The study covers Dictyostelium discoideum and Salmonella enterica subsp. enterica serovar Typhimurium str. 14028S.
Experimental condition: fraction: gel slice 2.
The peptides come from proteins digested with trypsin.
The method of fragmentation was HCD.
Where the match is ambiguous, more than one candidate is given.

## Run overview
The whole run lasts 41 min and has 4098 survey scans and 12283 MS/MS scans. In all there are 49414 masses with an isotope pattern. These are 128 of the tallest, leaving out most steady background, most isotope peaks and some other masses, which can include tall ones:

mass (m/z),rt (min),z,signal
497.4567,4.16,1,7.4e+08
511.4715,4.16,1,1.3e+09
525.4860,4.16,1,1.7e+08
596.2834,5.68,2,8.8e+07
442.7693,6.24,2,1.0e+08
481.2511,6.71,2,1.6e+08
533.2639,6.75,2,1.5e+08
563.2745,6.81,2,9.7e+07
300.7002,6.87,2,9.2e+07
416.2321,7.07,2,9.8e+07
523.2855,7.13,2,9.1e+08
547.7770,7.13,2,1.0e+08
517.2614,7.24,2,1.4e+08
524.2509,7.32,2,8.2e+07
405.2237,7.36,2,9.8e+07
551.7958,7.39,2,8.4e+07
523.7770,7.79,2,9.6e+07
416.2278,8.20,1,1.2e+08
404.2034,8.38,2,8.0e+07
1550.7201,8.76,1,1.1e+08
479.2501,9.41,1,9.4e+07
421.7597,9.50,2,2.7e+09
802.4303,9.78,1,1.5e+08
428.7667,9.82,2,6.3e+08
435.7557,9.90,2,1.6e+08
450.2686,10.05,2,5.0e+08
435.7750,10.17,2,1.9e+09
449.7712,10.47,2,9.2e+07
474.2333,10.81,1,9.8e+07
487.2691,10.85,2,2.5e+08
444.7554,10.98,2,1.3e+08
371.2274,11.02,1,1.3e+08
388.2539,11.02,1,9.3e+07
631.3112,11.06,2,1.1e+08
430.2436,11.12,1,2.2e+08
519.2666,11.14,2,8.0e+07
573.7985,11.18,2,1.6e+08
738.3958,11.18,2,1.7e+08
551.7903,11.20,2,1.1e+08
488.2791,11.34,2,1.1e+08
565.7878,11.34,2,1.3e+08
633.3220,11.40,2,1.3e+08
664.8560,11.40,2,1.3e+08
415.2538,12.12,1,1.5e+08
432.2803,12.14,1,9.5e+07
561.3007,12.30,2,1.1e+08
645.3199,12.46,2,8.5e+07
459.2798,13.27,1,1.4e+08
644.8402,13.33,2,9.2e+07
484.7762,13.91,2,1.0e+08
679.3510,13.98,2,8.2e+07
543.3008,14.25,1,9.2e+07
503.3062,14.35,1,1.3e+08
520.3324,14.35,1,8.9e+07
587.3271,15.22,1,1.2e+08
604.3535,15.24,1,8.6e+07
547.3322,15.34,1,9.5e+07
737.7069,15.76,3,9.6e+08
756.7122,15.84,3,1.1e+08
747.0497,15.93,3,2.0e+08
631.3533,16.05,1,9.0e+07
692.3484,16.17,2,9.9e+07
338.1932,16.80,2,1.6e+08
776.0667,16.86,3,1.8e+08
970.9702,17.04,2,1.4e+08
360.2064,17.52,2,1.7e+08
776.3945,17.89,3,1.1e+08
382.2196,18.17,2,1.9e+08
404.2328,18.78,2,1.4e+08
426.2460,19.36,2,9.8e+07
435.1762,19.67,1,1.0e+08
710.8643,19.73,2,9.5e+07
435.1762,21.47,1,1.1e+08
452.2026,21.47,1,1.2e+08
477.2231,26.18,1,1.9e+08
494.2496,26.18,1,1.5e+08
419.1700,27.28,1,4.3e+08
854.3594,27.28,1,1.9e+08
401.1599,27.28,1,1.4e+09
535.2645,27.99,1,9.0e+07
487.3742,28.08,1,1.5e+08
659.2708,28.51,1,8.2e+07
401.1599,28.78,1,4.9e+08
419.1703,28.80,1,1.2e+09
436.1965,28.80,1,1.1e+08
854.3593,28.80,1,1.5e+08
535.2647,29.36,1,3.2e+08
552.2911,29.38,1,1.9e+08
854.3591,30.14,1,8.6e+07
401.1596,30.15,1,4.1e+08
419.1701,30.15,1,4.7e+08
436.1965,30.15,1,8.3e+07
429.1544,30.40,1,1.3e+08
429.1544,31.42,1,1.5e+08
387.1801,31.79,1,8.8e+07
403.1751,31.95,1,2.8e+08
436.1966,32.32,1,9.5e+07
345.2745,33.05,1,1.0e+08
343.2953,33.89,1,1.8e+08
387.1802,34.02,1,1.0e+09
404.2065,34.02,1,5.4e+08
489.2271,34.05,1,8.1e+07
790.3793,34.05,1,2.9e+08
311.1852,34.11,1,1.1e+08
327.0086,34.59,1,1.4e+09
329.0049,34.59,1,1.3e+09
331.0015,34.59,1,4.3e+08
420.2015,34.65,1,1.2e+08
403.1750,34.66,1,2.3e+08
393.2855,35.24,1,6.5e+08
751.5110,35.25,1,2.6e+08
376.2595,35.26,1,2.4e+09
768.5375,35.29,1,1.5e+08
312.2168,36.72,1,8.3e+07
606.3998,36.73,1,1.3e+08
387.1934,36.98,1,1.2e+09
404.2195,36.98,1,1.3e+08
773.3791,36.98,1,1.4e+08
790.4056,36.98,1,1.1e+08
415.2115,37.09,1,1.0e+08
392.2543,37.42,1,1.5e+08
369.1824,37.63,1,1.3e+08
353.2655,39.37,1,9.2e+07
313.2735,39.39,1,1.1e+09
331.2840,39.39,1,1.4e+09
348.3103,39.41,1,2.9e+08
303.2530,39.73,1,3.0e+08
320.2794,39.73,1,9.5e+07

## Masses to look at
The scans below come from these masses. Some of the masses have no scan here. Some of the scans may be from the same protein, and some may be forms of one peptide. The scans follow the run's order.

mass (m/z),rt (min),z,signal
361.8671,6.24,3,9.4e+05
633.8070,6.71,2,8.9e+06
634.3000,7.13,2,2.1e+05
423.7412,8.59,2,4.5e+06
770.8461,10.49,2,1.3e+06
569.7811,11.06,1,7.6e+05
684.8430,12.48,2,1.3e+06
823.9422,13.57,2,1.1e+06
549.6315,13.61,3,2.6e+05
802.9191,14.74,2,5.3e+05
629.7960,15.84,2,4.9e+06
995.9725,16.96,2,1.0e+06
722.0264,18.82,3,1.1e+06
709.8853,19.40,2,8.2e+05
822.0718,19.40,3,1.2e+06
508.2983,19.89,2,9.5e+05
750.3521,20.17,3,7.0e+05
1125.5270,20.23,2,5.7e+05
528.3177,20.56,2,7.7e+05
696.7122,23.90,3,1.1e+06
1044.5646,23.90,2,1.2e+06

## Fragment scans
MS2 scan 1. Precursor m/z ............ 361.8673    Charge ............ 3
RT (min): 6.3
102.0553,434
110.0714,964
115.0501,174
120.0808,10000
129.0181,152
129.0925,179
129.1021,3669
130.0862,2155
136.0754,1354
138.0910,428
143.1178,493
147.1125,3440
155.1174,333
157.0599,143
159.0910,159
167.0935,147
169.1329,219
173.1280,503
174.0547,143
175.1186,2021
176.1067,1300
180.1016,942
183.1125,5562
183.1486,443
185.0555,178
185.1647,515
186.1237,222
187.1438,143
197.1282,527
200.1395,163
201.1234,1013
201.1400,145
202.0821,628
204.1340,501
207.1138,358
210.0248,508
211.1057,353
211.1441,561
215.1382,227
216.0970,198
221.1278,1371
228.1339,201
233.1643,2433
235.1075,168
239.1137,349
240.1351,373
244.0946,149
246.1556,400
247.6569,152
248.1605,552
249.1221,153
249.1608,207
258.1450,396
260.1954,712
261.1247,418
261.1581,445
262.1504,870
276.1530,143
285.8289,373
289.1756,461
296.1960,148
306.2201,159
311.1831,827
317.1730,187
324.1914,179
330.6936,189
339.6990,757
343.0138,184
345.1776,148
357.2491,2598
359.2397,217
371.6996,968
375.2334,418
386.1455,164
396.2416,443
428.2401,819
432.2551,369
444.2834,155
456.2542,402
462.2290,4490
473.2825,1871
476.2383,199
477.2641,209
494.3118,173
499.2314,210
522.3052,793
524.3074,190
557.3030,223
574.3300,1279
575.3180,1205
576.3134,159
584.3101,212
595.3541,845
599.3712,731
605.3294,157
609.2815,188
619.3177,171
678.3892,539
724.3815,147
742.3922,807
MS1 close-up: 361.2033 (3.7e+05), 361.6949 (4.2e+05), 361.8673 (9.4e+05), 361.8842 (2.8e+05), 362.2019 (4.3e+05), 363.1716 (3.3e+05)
Interpreted peaks:
102.0553: a1
110.0714: immonium H
129.1021: y1-H2O
130.0862: y1-NH3
147.1125: y1
201.1234: a2
211.1057: b2-H2O
247.6569: y4++
260.1954: y2
285.8289: y7+++
289.1756: y5-H2O++
324.1914: b3-H2O
339.6990: y6-CH4SO++
357.2491: y3
371.6996: y6++
386.1455: M[+15.9949]TH internal
396.2416: y7-CH4SO++
428.2401: y7++
494.3118: y4
499.2314: IM[+15.9949]TH internal
595.3541: y5
678.3892: y6-CH4SO
724.3815: y6-H2O
742.3922: y6
Peptide call: EVIM[+15.9949]THPLK [99%]

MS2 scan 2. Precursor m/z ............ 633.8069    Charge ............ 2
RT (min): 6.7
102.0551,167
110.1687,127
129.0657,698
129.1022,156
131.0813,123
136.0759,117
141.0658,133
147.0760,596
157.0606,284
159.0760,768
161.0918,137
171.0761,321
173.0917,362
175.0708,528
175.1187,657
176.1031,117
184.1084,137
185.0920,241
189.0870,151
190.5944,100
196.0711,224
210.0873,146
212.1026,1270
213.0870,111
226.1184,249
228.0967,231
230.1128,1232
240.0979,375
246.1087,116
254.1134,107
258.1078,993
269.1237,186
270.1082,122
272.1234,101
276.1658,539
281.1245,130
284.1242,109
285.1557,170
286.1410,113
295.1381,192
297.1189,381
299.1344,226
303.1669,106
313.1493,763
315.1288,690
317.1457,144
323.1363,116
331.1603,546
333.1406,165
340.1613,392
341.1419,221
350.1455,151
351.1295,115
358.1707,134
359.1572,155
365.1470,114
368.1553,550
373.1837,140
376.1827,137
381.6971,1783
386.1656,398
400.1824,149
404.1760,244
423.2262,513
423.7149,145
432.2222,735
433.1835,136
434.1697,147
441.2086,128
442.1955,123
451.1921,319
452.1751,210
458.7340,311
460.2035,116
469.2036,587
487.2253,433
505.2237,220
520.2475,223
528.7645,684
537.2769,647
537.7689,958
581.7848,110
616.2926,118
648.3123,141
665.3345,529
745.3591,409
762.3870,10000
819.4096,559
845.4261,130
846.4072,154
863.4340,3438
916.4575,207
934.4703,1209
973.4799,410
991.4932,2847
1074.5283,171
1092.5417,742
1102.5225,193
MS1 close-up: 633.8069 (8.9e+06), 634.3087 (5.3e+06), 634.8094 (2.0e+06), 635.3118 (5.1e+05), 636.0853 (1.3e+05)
Interpreted peaks:
129.0657: GA internal
131.0813: TG-CO internal
141.0658: TG-H2O internal
147.0760: a2
157.0606: b2-H2O
159.0760: TG internal
161.0918: ST-CO internal
171.0761: ST-H2O internal
173.0917: AT internal
175.0708: b2
175.1187: y1
189.0870: ST internal
212.1026: TGA-H2O internal
226.1184: PQ internal
228.0967: STG-H2O internal
230.1128: TGA internal
246.1087: STG internal
258.1078: b3-H2O
276.1658: y2
315.1288: b4-H2O
317.1457: STGA internal
331.1603: TGAT internal
333.1406: b4
340.1613: PQN internal
373.1837: y6-NH3++
376.1827: a5
381.6971: y6++
386.1656: b5-H2O
404.1760: b5
432.2222: y7++
441.2086: TPQN internal
458.7340: y8-H2O++
487.2253: PQNF internal
505.2237: b6
520.2475: y4-NH3
537.2769: y4
537.7689: y10-H2O++
648.3123: y5-NH3
665.3345: y5
745.3591: y6-NH3
762.3870: y6
845.4261: y7-H2O
846.4072: y7-NH3
863.4340: y7
916.4575: y8-H2O
934.4703: y8
973.4799: y9-H2O
991.4932: y9
1074.5283: y10-H2O
1092.5417: y10
Peptide call: SSTGATPQNFTR [99%]

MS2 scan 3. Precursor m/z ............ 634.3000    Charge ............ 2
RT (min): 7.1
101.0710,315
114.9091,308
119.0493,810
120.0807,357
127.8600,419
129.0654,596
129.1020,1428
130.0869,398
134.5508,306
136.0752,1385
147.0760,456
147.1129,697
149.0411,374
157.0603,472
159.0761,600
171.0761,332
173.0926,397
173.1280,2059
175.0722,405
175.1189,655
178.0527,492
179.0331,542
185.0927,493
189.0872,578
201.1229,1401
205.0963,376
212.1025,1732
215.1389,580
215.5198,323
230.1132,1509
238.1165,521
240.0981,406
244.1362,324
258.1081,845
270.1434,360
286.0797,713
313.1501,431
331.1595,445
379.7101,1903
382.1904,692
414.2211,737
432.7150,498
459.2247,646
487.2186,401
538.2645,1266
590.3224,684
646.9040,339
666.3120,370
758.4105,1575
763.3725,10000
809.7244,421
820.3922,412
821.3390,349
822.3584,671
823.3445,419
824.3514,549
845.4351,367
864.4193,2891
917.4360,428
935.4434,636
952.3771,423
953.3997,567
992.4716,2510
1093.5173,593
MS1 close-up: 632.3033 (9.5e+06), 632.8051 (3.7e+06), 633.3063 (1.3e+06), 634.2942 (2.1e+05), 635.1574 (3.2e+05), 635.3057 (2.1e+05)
Against scan 2, the neutral mass is about 0.99 Da heavier. The peaks in common include that scan's b2 and y1. Moved by the same mass, divided by the ion's charge: that scan's y4 to 538.2645, y5 to 666.3120, y6 to 763.3725, y6++ to 382.1904, y7 to 864.4193.
Interpreted peaks:
101.0710: immonium Q
120.0807: immonium F
129.0654: GA internal
147.0760: a2
157.0603: b2-H2O
159.0761: TG internal
171.0761: ST-H2O internal
173.0926: AT internal
175.0722: b2
175.1189: y1
189.0872: ST internal
212.1025: TGA-H2O internal
230.1132: TGA internal
258.1081: b3-H2O
270.1434: ATP internal
331.1595: TGAT internal
382.1904: y6++
432.7150: y7++
459.2247: y8-H2O++
487.2186: b6-H2O
538.2645: y4
666.3120: y5
763.3725: y6
864.4193: y7
917.4360: y8-H2O
935.4434: y8
992.4716: y9
1093.5173: y10
Peptide call: SSTGATPQN[+0.9840]FTR [80%]; or SSTGATPQ[+0.9840]NFTR [10%]
The doubt is over which residue is modified.

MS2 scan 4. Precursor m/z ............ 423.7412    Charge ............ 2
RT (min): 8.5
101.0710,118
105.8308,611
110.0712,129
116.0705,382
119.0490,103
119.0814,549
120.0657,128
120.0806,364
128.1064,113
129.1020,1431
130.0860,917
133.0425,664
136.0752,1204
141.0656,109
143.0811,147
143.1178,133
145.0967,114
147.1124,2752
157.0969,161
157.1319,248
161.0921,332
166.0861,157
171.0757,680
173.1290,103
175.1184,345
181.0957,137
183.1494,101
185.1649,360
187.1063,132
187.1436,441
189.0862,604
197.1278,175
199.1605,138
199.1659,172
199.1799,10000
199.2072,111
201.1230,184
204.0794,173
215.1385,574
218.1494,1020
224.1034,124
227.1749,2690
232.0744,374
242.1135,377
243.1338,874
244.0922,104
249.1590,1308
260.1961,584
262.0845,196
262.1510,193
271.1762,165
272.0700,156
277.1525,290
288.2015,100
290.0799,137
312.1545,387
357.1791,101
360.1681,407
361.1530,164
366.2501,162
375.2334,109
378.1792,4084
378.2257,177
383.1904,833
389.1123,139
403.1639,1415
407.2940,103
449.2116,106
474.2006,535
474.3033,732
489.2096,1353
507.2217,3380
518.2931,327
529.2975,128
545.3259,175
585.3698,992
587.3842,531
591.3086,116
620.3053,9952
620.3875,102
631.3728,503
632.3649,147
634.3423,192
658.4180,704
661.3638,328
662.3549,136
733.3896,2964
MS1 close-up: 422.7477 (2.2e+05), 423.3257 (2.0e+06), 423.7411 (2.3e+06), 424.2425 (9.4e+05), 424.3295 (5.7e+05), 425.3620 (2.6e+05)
Interpreted peaks:
129.1020: y1-H2O
130.0860: y1-NH3
133.0425: immonium C(cam)
147.1124: y1
199.1799: a2
201.1230: y2-NH3
204.0794: C[+57.0215]A-CO internal
215.1385: IE-CO internal
218.1494: y2
227.1749: b2
232.0744: C[+57.0215]A internal
243.1338: IE internal
262.0845: EC[+57.0215]-CO internal
272.0700: EC[+57.0215]-H2O internal
290.0799: EC[+57.0215] internal
360.1681: y3-H2O
361.1530: y3-NH3
378.1792: y3
403.1639: IEC[+57.0215] internal
474.2006: IEC[+57.0215]A internal
489.2096: y4-H2O
507.2217: y4
620.3053: y5
733.3896: y6
Peptide call: LLIEC[+57.0215]AK [99%]

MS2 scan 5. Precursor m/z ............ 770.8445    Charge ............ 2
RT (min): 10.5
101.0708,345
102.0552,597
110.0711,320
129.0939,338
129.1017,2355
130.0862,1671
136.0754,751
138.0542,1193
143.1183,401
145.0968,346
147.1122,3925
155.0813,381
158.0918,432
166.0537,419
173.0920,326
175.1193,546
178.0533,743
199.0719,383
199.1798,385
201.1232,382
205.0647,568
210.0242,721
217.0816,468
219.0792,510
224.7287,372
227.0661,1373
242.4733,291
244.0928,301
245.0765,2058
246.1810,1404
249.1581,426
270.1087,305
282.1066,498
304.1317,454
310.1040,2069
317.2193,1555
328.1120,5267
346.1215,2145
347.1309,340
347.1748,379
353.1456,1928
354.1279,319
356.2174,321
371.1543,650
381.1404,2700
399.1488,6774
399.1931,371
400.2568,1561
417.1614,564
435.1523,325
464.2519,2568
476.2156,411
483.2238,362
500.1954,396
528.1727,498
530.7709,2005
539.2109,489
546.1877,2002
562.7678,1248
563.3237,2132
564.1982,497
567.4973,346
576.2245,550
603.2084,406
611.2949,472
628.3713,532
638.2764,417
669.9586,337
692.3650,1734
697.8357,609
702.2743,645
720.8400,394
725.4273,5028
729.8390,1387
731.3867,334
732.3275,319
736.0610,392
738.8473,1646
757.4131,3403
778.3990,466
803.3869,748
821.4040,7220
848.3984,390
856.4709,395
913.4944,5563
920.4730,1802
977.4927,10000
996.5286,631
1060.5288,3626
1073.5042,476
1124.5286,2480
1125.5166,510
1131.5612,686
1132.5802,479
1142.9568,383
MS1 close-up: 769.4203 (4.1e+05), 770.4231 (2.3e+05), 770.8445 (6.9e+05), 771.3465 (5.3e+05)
Interpreted peaks:
102.0552: a1
129.1017: y1-H2O
130.0862: y1-NH3
145.0968: TA-CO internal
147.1122: y1
155.0813: TA-H2O internal
173.0920: TA internal
205.0647: M[+15.9949]G internal
217.0816: a2
219.0792: AM[+15.9949] internal
227.0661: b2-H2O
245.0765: b2
246.1810: y2
304.1317: M[+15.9949]GV internal
317.2193: y3
328.1120: b3-H2O
346.1215: b3
399.1488: b4-H2O
400.2568: y4-CH4SO
417.1614: b4
435.1523: DTAM[+15.9949] internal
464.2519: y4
500.1954: b5-CH4SO
530.7709: y10-CH4SO++
546.1877: b5-H2O
562.7678: y10++
563.3237: y5
564.1982: b5
603.2084: b6-H2O
692.3650: y6
702.2743: b7-H2O
738.8473: precursor-CH4SO++
803.3869: y7-H2O
821.4040: y7
856.4709: y8-CH4SO
913.4944: y9-CH4SO
920.4730: y8
977.4927: y9
1060.5288: y10-CH4SO
1124.5286: y10
1131.5612: y11-CH4SO
Peptide call: EDTAM[+15.9949]GVEEVM[+15.9949]AVK [99%]

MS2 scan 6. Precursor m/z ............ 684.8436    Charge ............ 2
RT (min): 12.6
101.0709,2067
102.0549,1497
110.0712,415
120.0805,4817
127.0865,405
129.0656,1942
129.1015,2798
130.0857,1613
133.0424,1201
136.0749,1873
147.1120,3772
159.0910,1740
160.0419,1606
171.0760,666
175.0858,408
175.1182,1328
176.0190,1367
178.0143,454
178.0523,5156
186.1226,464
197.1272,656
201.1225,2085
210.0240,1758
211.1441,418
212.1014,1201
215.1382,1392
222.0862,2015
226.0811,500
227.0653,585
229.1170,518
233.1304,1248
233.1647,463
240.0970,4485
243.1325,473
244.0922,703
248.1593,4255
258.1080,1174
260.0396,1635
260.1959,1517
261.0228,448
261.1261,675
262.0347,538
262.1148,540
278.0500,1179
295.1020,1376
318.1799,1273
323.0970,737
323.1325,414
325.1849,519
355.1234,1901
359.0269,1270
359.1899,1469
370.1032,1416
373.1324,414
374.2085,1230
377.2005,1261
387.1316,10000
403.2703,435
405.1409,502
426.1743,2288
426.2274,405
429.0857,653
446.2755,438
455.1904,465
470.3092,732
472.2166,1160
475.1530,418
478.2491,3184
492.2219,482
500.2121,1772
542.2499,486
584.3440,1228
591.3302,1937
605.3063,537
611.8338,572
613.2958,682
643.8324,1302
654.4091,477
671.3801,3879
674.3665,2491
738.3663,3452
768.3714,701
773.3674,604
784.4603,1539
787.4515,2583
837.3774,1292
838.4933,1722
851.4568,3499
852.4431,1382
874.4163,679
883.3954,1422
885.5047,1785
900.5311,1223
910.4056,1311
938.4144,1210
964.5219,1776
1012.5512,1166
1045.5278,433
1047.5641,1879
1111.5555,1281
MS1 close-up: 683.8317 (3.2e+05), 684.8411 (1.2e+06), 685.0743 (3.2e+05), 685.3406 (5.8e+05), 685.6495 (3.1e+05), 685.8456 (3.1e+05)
Interpreted peaks:
101.0709: immonium Q
102.0549: a1
129.1015: y1-H2O
130.0857: y1-NH3
147.1120: y1
240.0970: b2-H2O
248.1593: y2
258.1080: b2
359.1899: y3-H2O
374.2085: M[+15.9949]LL internal
377.2005: y3
387.1316: b3-H2O
405.1409: b3
426.2274: y7++
478.2491: y4
500.2121: b4-H2O
591.3302: y5
613.2958: b5-H2O
674.3665: y6-CH4SO
738.3663: y6
787.4515: y7-CH4SO
851.4568: y7
900.5311: y8-CH4SO
964.5219: y8
1047.5641: y9-CH4SO
1111.5555: y9
Peptide call: EQM[+15.9949]LLM[+15.9949]LTETK [99%]

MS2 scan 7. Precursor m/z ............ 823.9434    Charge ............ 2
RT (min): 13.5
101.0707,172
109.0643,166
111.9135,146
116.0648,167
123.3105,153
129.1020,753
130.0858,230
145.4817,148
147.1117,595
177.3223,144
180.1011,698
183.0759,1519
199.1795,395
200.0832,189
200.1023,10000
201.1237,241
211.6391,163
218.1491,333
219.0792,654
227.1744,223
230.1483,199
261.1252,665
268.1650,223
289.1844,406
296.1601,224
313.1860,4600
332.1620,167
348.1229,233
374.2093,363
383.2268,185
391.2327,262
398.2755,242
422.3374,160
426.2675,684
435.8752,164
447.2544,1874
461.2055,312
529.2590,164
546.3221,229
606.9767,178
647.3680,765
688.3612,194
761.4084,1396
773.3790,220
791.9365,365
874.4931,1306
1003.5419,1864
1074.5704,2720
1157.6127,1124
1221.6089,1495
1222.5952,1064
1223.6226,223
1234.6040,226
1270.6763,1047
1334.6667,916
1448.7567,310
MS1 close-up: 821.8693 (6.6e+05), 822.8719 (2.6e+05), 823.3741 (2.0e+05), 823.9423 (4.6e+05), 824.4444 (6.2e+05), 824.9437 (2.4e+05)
Interpreted peaks:
101.0707: immonium Q
129.1020: y1-H2O
130.0858: y1-NH3
147.1117: y1
183.0759: b2-NH3
199.1795: II-CO internal
200.1023: b2
201.1237: y2-NH3
218.1491: y2
219.0792: M[+15.9949]A internal
227.1744: II internal
261.1252: IM[+15.9949] internal
289.1844: y3
296.1601: b3-NH3
313.1860: b3
332.1620: IM[+15.9949]A internal
348.1229: M[+15.9949]AE internal
374.2093: IIM[+15.9949] internal
398.2755: a4
426.2675: b4
447.2544: y5
461.2055: IM[+15.9949]AE internal
546.3221: y6
647.3680: y7
761.4084: y8
773.3790: b7
791.9365: precursor-CH4SO++
874.4931: y9
1003.5419: y10
1074.5704: y11
1157.6127: y12-CH4SO
1221.6089: y12
Peptide call: AQIIM[+15.9949]AELNTVGTAAK [99%]

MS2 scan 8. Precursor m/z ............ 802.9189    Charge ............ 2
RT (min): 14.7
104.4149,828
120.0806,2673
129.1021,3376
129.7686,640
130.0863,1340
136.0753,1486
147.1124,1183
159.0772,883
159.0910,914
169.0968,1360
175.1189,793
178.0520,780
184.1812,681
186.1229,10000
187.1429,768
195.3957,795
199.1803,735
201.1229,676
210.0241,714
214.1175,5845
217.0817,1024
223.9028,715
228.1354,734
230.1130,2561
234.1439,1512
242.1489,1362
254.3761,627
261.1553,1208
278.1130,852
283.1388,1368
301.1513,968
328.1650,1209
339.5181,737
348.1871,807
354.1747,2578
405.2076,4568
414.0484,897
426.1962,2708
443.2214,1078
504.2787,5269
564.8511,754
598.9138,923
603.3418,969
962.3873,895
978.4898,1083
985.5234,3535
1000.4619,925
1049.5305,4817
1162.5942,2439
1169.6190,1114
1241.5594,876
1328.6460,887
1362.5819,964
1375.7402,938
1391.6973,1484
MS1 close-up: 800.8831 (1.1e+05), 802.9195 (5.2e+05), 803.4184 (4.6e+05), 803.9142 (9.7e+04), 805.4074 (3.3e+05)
Interpreted peaks:
129.1021: y1-H2O
130.0863: y1-NH3
147.1124: y1
159.0772: SA internal
186.1229: a2
214.1175: b2
230.1130: SAA internal
234.1439: y2
283.1388: b3-H2O
301.1513: b3
348.1871: y3
354.1747: b4-H2O
405.2076: y4
426.1962: b5-NH3
443.2214: b5
504.2787: y5
603.3418: y6
978.4898: y9
985.5234: y10-CH4SO
1049.5305: y10
1162.5942: y11
1391.6973: y14
Peptide call: NVSAAIADM[+15.9949]LVVGNSK [99%]

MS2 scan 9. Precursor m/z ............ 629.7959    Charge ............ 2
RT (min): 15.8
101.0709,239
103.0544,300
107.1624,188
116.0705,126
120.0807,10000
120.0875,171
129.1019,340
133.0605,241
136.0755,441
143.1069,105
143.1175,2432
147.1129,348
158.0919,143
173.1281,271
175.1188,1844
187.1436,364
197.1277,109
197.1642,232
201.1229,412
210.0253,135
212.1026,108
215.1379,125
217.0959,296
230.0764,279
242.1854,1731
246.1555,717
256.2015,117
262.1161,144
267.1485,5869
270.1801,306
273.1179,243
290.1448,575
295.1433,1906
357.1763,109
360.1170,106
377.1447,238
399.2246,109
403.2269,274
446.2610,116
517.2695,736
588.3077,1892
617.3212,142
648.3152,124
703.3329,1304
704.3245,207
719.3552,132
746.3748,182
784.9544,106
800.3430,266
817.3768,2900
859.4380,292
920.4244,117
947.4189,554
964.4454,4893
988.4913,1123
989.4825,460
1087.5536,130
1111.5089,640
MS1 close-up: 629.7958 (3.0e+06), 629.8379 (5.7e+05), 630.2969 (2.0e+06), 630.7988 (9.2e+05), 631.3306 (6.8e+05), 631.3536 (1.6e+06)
Interpreted peaks:
120.0807: immonium F
158.0919: y1-NH3
175.1188: y1
230.0764: ND internal
262.1161: FN internal
267.1485: a2
273.1179: y2-NH3
290.1448: y2
295.1433: b2
377.1447: FND internal
403.2269: y3
517.2695: y4
588.3077: y5
703.3329: y6
800.3430: y7-NH3
817.3768: y7
947.4189: y8-NH3
964.4454: y8
1111.5089: y9
Peptide call: FFFNDANIDR [99%]

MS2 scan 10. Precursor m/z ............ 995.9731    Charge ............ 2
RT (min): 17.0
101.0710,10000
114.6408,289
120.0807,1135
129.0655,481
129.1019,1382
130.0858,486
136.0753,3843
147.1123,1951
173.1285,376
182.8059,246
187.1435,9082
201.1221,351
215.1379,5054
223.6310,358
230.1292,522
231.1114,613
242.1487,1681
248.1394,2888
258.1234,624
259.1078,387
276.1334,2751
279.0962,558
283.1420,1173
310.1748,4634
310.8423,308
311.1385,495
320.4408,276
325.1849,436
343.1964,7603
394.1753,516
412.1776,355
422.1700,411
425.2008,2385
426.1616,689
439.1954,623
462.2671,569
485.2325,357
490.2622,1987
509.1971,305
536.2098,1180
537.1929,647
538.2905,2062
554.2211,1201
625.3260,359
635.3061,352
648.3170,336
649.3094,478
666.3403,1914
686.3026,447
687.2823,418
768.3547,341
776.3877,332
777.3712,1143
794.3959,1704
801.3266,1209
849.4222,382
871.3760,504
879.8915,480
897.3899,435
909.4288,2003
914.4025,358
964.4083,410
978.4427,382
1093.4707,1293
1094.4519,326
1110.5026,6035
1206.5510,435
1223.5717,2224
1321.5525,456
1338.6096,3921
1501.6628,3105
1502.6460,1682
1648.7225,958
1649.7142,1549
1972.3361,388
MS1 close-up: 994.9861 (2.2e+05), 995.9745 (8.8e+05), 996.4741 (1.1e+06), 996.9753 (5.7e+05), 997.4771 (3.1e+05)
Interpreted peaks:
101.0710: immonium Q
120.0807: immonium F
129.1019: y1-H2O
130.0858: y1-NH3
136.0753: immonium Y
147.1123: y1
187.1435: a2
215.1379: b2
242.1487: LQ internal
248.1394: QF-CO internal
276.1334: QF internal
279.0962: YD internal
283.1420: FY-CO internal
310.1748: y2
311.1385: FY internal
325.1849: b3-H2O
343.1964: b3
425.2008: y3
426.1616: FYD internal
439.1954: QFY internal
462.2671: a4
485.2325: DQQL internal
490.2622: b4
538.2905: y4
554.2211: QFYD internal
635.3061: b5-H2O
649.3094: y5-NH3
666.3403: y5
768.3547: b6
776.3877: y6-H2O
777.3712: y6-NH3
794.3959: y6
879.8915: y14-H2O++
909.4288: y7
978.4427: b8-NH3
1093.4707: y9-NH3
1110.5026: y9
1206.5510: y10-NH3
1223.5717: y10
1338.6096: y11
1501.6628: y12
1648.7225: y13
1649.7142: y13 iso1
Peptide call: TLQFYDINSDQQLDYK [99%]

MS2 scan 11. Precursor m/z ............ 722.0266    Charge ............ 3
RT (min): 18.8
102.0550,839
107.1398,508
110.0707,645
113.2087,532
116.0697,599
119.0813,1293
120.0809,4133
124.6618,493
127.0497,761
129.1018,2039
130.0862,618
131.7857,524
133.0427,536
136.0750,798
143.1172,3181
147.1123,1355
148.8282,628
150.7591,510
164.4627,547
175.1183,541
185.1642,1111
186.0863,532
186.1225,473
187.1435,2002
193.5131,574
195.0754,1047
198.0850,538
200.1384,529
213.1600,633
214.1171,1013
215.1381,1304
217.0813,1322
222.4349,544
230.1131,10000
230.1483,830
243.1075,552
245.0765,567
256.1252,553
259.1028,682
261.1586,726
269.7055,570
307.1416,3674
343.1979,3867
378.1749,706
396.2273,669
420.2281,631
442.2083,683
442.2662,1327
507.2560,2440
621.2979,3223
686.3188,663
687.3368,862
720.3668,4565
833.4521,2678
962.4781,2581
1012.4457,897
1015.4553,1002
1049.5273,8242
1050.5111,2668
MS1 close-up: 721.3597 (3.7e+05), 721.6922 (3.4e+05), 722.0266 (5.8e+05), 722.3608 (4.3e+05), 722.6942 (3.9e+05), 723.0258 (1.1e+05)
Interpreted peaks:
102.0550: immonium E
129.1018: y1-H2O
130.0862: y1-NH3
133.0427: immonium C(cam)
147.1123: y1
185.1642: LV-CO internal
186.1225: NV-CO internal
213.1600: LV internal
214.1171: NV internal
217.0813: ES internal
230.1131: b2
243.1075: QN internal
245.0765: DE internal
307.1416: y2
343.1979: b3
420.2281: y3
442.2662: b4
507.2560: y4
621.2979: y5
687.3368: y12-NH3++
720.3668: y6
833.4521: y7
1015.4553: b9
1049.5273: y9
Peptide call: TQLVDESQNVSEIVNSIC[+57.0215]K at M+1 [99%]

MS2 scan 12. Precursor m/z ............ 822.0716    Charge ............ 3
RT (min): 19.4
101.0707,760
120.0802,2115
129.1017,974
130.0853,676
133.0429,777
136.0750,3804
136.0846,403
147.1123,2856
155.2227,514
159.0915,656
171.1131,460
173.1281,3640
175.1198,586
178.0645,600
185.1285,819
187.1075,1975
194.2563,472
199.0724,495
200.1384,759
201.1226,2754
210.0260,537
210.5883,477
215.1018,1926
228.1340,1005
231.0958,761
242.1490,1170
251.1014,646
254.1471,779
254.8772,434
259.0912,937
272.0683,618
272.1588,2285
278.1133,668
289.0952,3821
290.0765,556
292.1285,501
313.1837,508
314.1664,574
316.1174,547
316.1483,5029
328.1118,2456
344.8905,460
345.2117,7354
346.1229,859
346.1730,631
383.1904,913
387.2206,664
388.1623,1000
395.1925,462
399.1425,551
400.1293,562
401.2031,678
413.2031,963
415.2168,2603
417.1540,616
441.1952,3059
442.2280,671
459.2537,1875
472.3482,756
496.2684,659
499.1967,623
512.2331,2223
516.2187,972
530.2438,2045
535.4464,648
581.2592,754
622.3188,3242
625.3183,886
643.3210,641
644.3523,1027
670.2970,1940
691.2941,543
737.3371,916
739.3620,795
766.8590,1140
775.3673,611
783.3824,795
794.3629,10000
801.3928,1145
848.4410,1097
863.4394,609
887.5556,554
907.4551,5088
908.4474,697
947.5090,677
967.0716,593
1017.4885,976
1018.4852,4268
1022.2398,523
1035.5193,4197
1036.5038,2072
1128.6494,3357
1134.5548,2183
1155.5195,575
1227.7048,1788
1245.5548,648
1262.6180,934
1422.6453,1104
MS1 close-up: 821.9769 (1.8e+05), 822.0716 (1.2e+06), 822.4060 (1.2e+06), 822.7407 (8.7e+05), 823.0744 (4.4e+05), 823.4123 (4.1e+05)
Interpreted peaks:
101.0707: immonium Q
129.1017: y1-H2O
130.0853: y1-NH3
133.0429: immonium C(cam)
136.0750: immonium Y
147.1123: y1
171.1131: LG internal
185.1285: LA internal
200.1384: QV-CO internal
228.1340: QV internal
231.0958: a2
242.1490: LQ internal
254.1471: SLA-H2O internal
259.0912: b2
272.1588: SLA internal
278.1133: YN internal
289.0952: QC[+57.0215] internal
313.1837: ALQ internal
328.1118: b3-H2O
345.2117: y3
346.1229: b3
388.1623: C[+57.0215]QV internal
401.2031: ESLA internal
417.1540: QC[+57.0215]Q internal
441.1952: b4-H2O
442.2280: y4-NH3
459.2537: y4
512.2331: b5-H2O
516.2187: QC[+57.0215]QV internal
530.2438: b5
622.3188: y5
625.3183: b6-H2O
643.3210: b6
737.3371: y6
766.8590: y13-H2O++
783.3824: b8-H2O
794.3629: y7
801.3928: b8
907.4551: y8
1017.4885: y9-H2O
1018.4852: y9-NH3
1035.5193: y9
1134.5548: y10
1262.6180: y11
1422.6453: y12
Peptide call: EESLALSALQC[+57.0215]QVQLGDYNPTK [99%]
Probable second peptide in the scan: SIDVVNQSDLVVLIK, charge 2, m/z 821.47; its peaks: b2 201.1226, b3 316.1483, b4 415.2168, y4 472.3482, y10 1128.6494

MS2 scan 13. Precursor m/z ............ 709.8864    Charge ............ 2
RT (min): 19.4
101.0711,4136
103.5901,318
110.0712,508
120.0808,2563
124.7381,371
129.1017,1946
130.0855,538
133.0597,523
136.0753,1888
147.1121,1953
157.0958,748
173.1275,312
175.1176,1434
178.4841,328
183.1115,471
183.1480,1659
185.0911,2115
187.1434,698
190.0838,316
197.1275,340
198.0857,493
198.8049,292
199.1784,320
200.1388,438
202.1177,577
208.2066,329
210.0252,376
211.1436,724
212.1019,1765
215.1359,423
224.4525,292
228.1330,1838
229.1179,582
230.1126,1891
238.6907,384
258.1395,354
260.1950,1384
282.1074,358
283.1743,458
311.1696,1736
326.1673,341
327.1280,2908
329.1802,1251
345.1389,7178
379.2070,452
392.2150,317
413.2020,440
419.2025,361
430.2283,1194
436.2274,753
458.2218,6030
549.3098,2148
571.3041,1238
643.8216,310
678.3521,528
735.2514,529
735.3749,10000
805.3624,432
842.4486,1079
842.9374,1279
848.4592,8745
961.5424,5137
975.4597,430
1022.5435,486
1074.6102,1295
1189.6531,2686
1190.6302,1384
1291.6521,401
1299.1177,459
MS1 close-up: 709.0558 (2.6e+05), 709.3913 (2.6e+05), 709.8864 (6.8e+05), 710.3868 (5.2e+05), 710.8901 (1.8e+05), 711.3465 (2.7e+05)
Interpreted peaks:
101.0711: a1
120.0808: immonium F
175.1176: y1
202.1177: a2
212.1019: b2-H2O
228.1330: LGG internal
229.1179: DL internal
230.1126: b2
327.1280: b3-H2O
345.1389: b3
379.2070: y3
419.2025: y4-NH3
430.2283: a4
436.2274: y4
458.2218: b4
549.3098: y5
571.3041: b5
678.3521: y6
735.3749: y7
848.4592: y8
961.5424: y9
1022.5435: b10-H2O
1189.6531: y11
Peptide call: [+57.0215]-ATDLLIGELGGFR [75%]; or another sequence or form [25%]

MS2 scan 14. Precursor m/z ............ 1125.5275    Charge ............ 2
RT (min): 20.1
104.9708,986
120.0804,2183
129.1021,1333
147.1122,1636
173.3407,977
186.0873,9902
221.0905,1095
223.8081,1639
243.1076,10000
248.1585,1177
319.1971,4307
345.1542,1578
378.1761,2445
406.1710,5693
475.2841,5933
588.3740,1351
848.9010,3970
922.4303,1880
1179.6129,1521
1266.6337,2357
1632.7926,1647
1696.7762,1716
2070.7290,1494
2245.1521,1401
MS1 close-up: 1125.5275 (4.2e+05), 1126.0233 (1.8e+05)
Interpreted peaks:
120.0804: immonium F
129.1021: y1-H2O
147.1122: y1
186.0873: b2
221.0905: GY internal
243.1076: b3
248.1585: y2
319.1971: y3
378.1761: a4
406.1710: b4
475.2841: y5
588.3740: y6
848.9010: y16++
922.4303: y17++
1179.6129: y11
1266.6337: y12
1632.7926: y16-CH4SO
1696.7762: y16
Peptide call: NAGYFPDM[+15.9949]ASFSDEIIGVATK at M+1 [99%]

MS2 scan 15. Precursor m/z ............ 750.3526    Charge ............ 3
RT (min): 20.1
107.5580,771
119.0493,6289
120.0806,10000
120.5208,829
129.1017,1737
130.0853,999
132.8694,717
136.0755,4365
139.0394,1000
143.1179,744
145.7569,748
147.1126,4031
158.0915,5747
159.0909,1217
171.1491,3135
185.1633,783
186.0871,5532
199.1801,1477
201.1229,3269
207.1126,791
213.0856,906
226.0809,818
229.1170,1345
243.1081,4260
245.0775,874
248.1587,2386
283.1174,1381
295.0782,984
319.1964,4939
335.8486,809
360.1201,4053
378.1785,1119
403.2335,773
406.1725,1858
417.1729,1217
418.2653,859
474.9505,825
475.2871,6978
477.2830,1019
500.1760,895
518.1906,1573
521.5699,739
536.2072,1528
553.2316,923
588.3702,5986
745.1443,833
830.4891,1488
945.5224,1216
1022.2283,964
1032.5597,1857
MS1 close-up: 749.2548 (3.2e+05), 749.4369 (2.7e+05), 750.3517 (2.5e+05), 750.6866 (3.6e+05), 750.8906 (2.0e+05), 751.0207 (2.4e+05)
Interpreted peaks:
120.0806: immonium F
129.1017: y1-H2O
130.0853: y1-NH3
136.0755: immonium Y
147.1126: y1
158.0915: a2
186.0871: b2
201.1229: y4-NH3++
213.0856: PD internal
226.0809: b3-NH3
243.1081: b3
245.0775: DE internal
248.1587: y2
319.1964: y3
360.1201: PDM[+15.9949] internal
378.1785: a4
406.1725: b4
418.2653: y4
475.2871: y5
518.1906: PDM[+15.9949]AS internal
536.2072: b5-NH3
588.3702: y6
830.4891: y8
945.5224: y9
1032.5597: y10
Peptide call: NAGYFPDM[+15.9949]ASFSDEIIGVATK [99%]

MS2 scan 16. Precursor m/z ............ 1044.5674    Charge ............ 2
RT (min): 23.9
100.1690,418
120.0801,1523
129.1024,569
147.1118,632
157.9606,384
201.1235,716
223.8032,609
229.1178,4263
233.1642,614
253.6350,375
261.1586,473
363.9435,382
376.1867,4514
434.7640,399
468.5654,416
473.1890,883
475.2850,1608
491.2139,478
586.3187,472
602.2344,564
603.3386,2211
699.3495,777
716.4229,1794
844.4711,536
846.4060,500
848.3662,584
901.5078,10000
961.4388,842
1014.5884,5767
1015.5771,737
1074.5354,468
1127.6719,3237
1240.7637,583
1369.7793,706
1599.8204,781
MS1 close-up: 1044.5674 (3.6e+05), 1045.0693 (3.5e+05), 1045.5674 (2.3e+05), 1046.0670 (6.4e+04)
Interpreted peaks:
120.0801: immonium F
129.1024: y1-H2O
147.1118: y1
201.1235: a2
229.1178: b2
233.1642: FI-CO internal
261.1586: FI internal
376.1867: b3
473.1890: IDDE internal
475.2850: y4
491.2139: FIDD internal
586.3187: y5-NH3
603.3386: y5
716.4229: y6
844.4711: y7
848.3662: b7
901.5078: y8
961.4388: b8
1014.5884: y9
1074.5354: b9
1127.6719: y10
1240.7637: y11
1369.7793: y12
1599.8204: y14
Peptide call: VEFIDDELLLGQIQNTLK [99%]

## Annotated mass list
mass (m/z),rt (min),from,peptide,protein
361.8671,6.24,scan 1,EVIM[+15.9949]THPLK,talA
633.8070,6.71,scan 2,SSTGATPQNFTR,talA
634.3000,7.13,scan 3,SSTGATPQN[+0.9840]FTR (site uncertain),talA
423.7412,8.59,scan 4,LLIEC[+57.0215]AK,talA
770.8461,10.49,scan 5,EDTAM[+15.9949]GVEEVM[+15.9949]AVK,talA
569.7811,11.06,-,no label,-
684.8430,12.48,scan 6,EQM[+15.9949]LLM[+15.9949]LTETK,talA
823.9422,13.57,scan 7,AQIIM[+15.9949]AELNTVGTAAK,talA
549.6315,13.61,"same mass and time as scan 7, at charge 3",AQIIM[+15.9949]AELNTVGTAAK,talA
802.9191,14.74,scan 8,NVSAAIADM[+15.9949]LVVGNSK,talA
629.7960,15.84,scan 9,FFFNDANIDR,talA
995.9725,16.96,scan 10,TLQFYDINSDQQLDYK,talA
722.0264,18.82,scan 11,TQLVDESQNVSEIVNSIC[+57.0215]K at M+1,talA
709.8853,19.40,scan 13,[+57.0215]-ATDLLIGELGGFR (uncertain),"talA, if the peptide is right"
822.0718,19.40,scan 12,EESLALSALQC[+57.0215]QVQLGDYNPTK,talA
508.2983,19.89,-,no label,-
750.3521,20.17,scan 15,NAGYFPDM[+15.9949]ASFSDEIIGVATK,talA
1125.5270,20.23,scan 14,NAGYFPDM[+15.9949]ASFSDEIIGVATK at M+1,talA
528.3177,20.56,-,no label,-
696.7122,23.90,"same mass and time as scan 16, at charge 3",VEFIDDELLLGQIQNTLK,talA
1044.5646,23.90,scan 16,VEFIDDELLLGQIQNTLK,talA

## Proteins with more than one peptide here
- Scans 1, 2, 3, 4, 5, 6, 7, 8, 9, 10, 11, 12, 14, 15 and 16: 13 peptides of Talin-A (talA, P0CE95). These scans cover residues 65-80, 97-115, 158-167, 194-215, 297-316, 375-388, 441-452, 504-540 and 598-638 of its 2492 residues. Scan 13 may belong here too.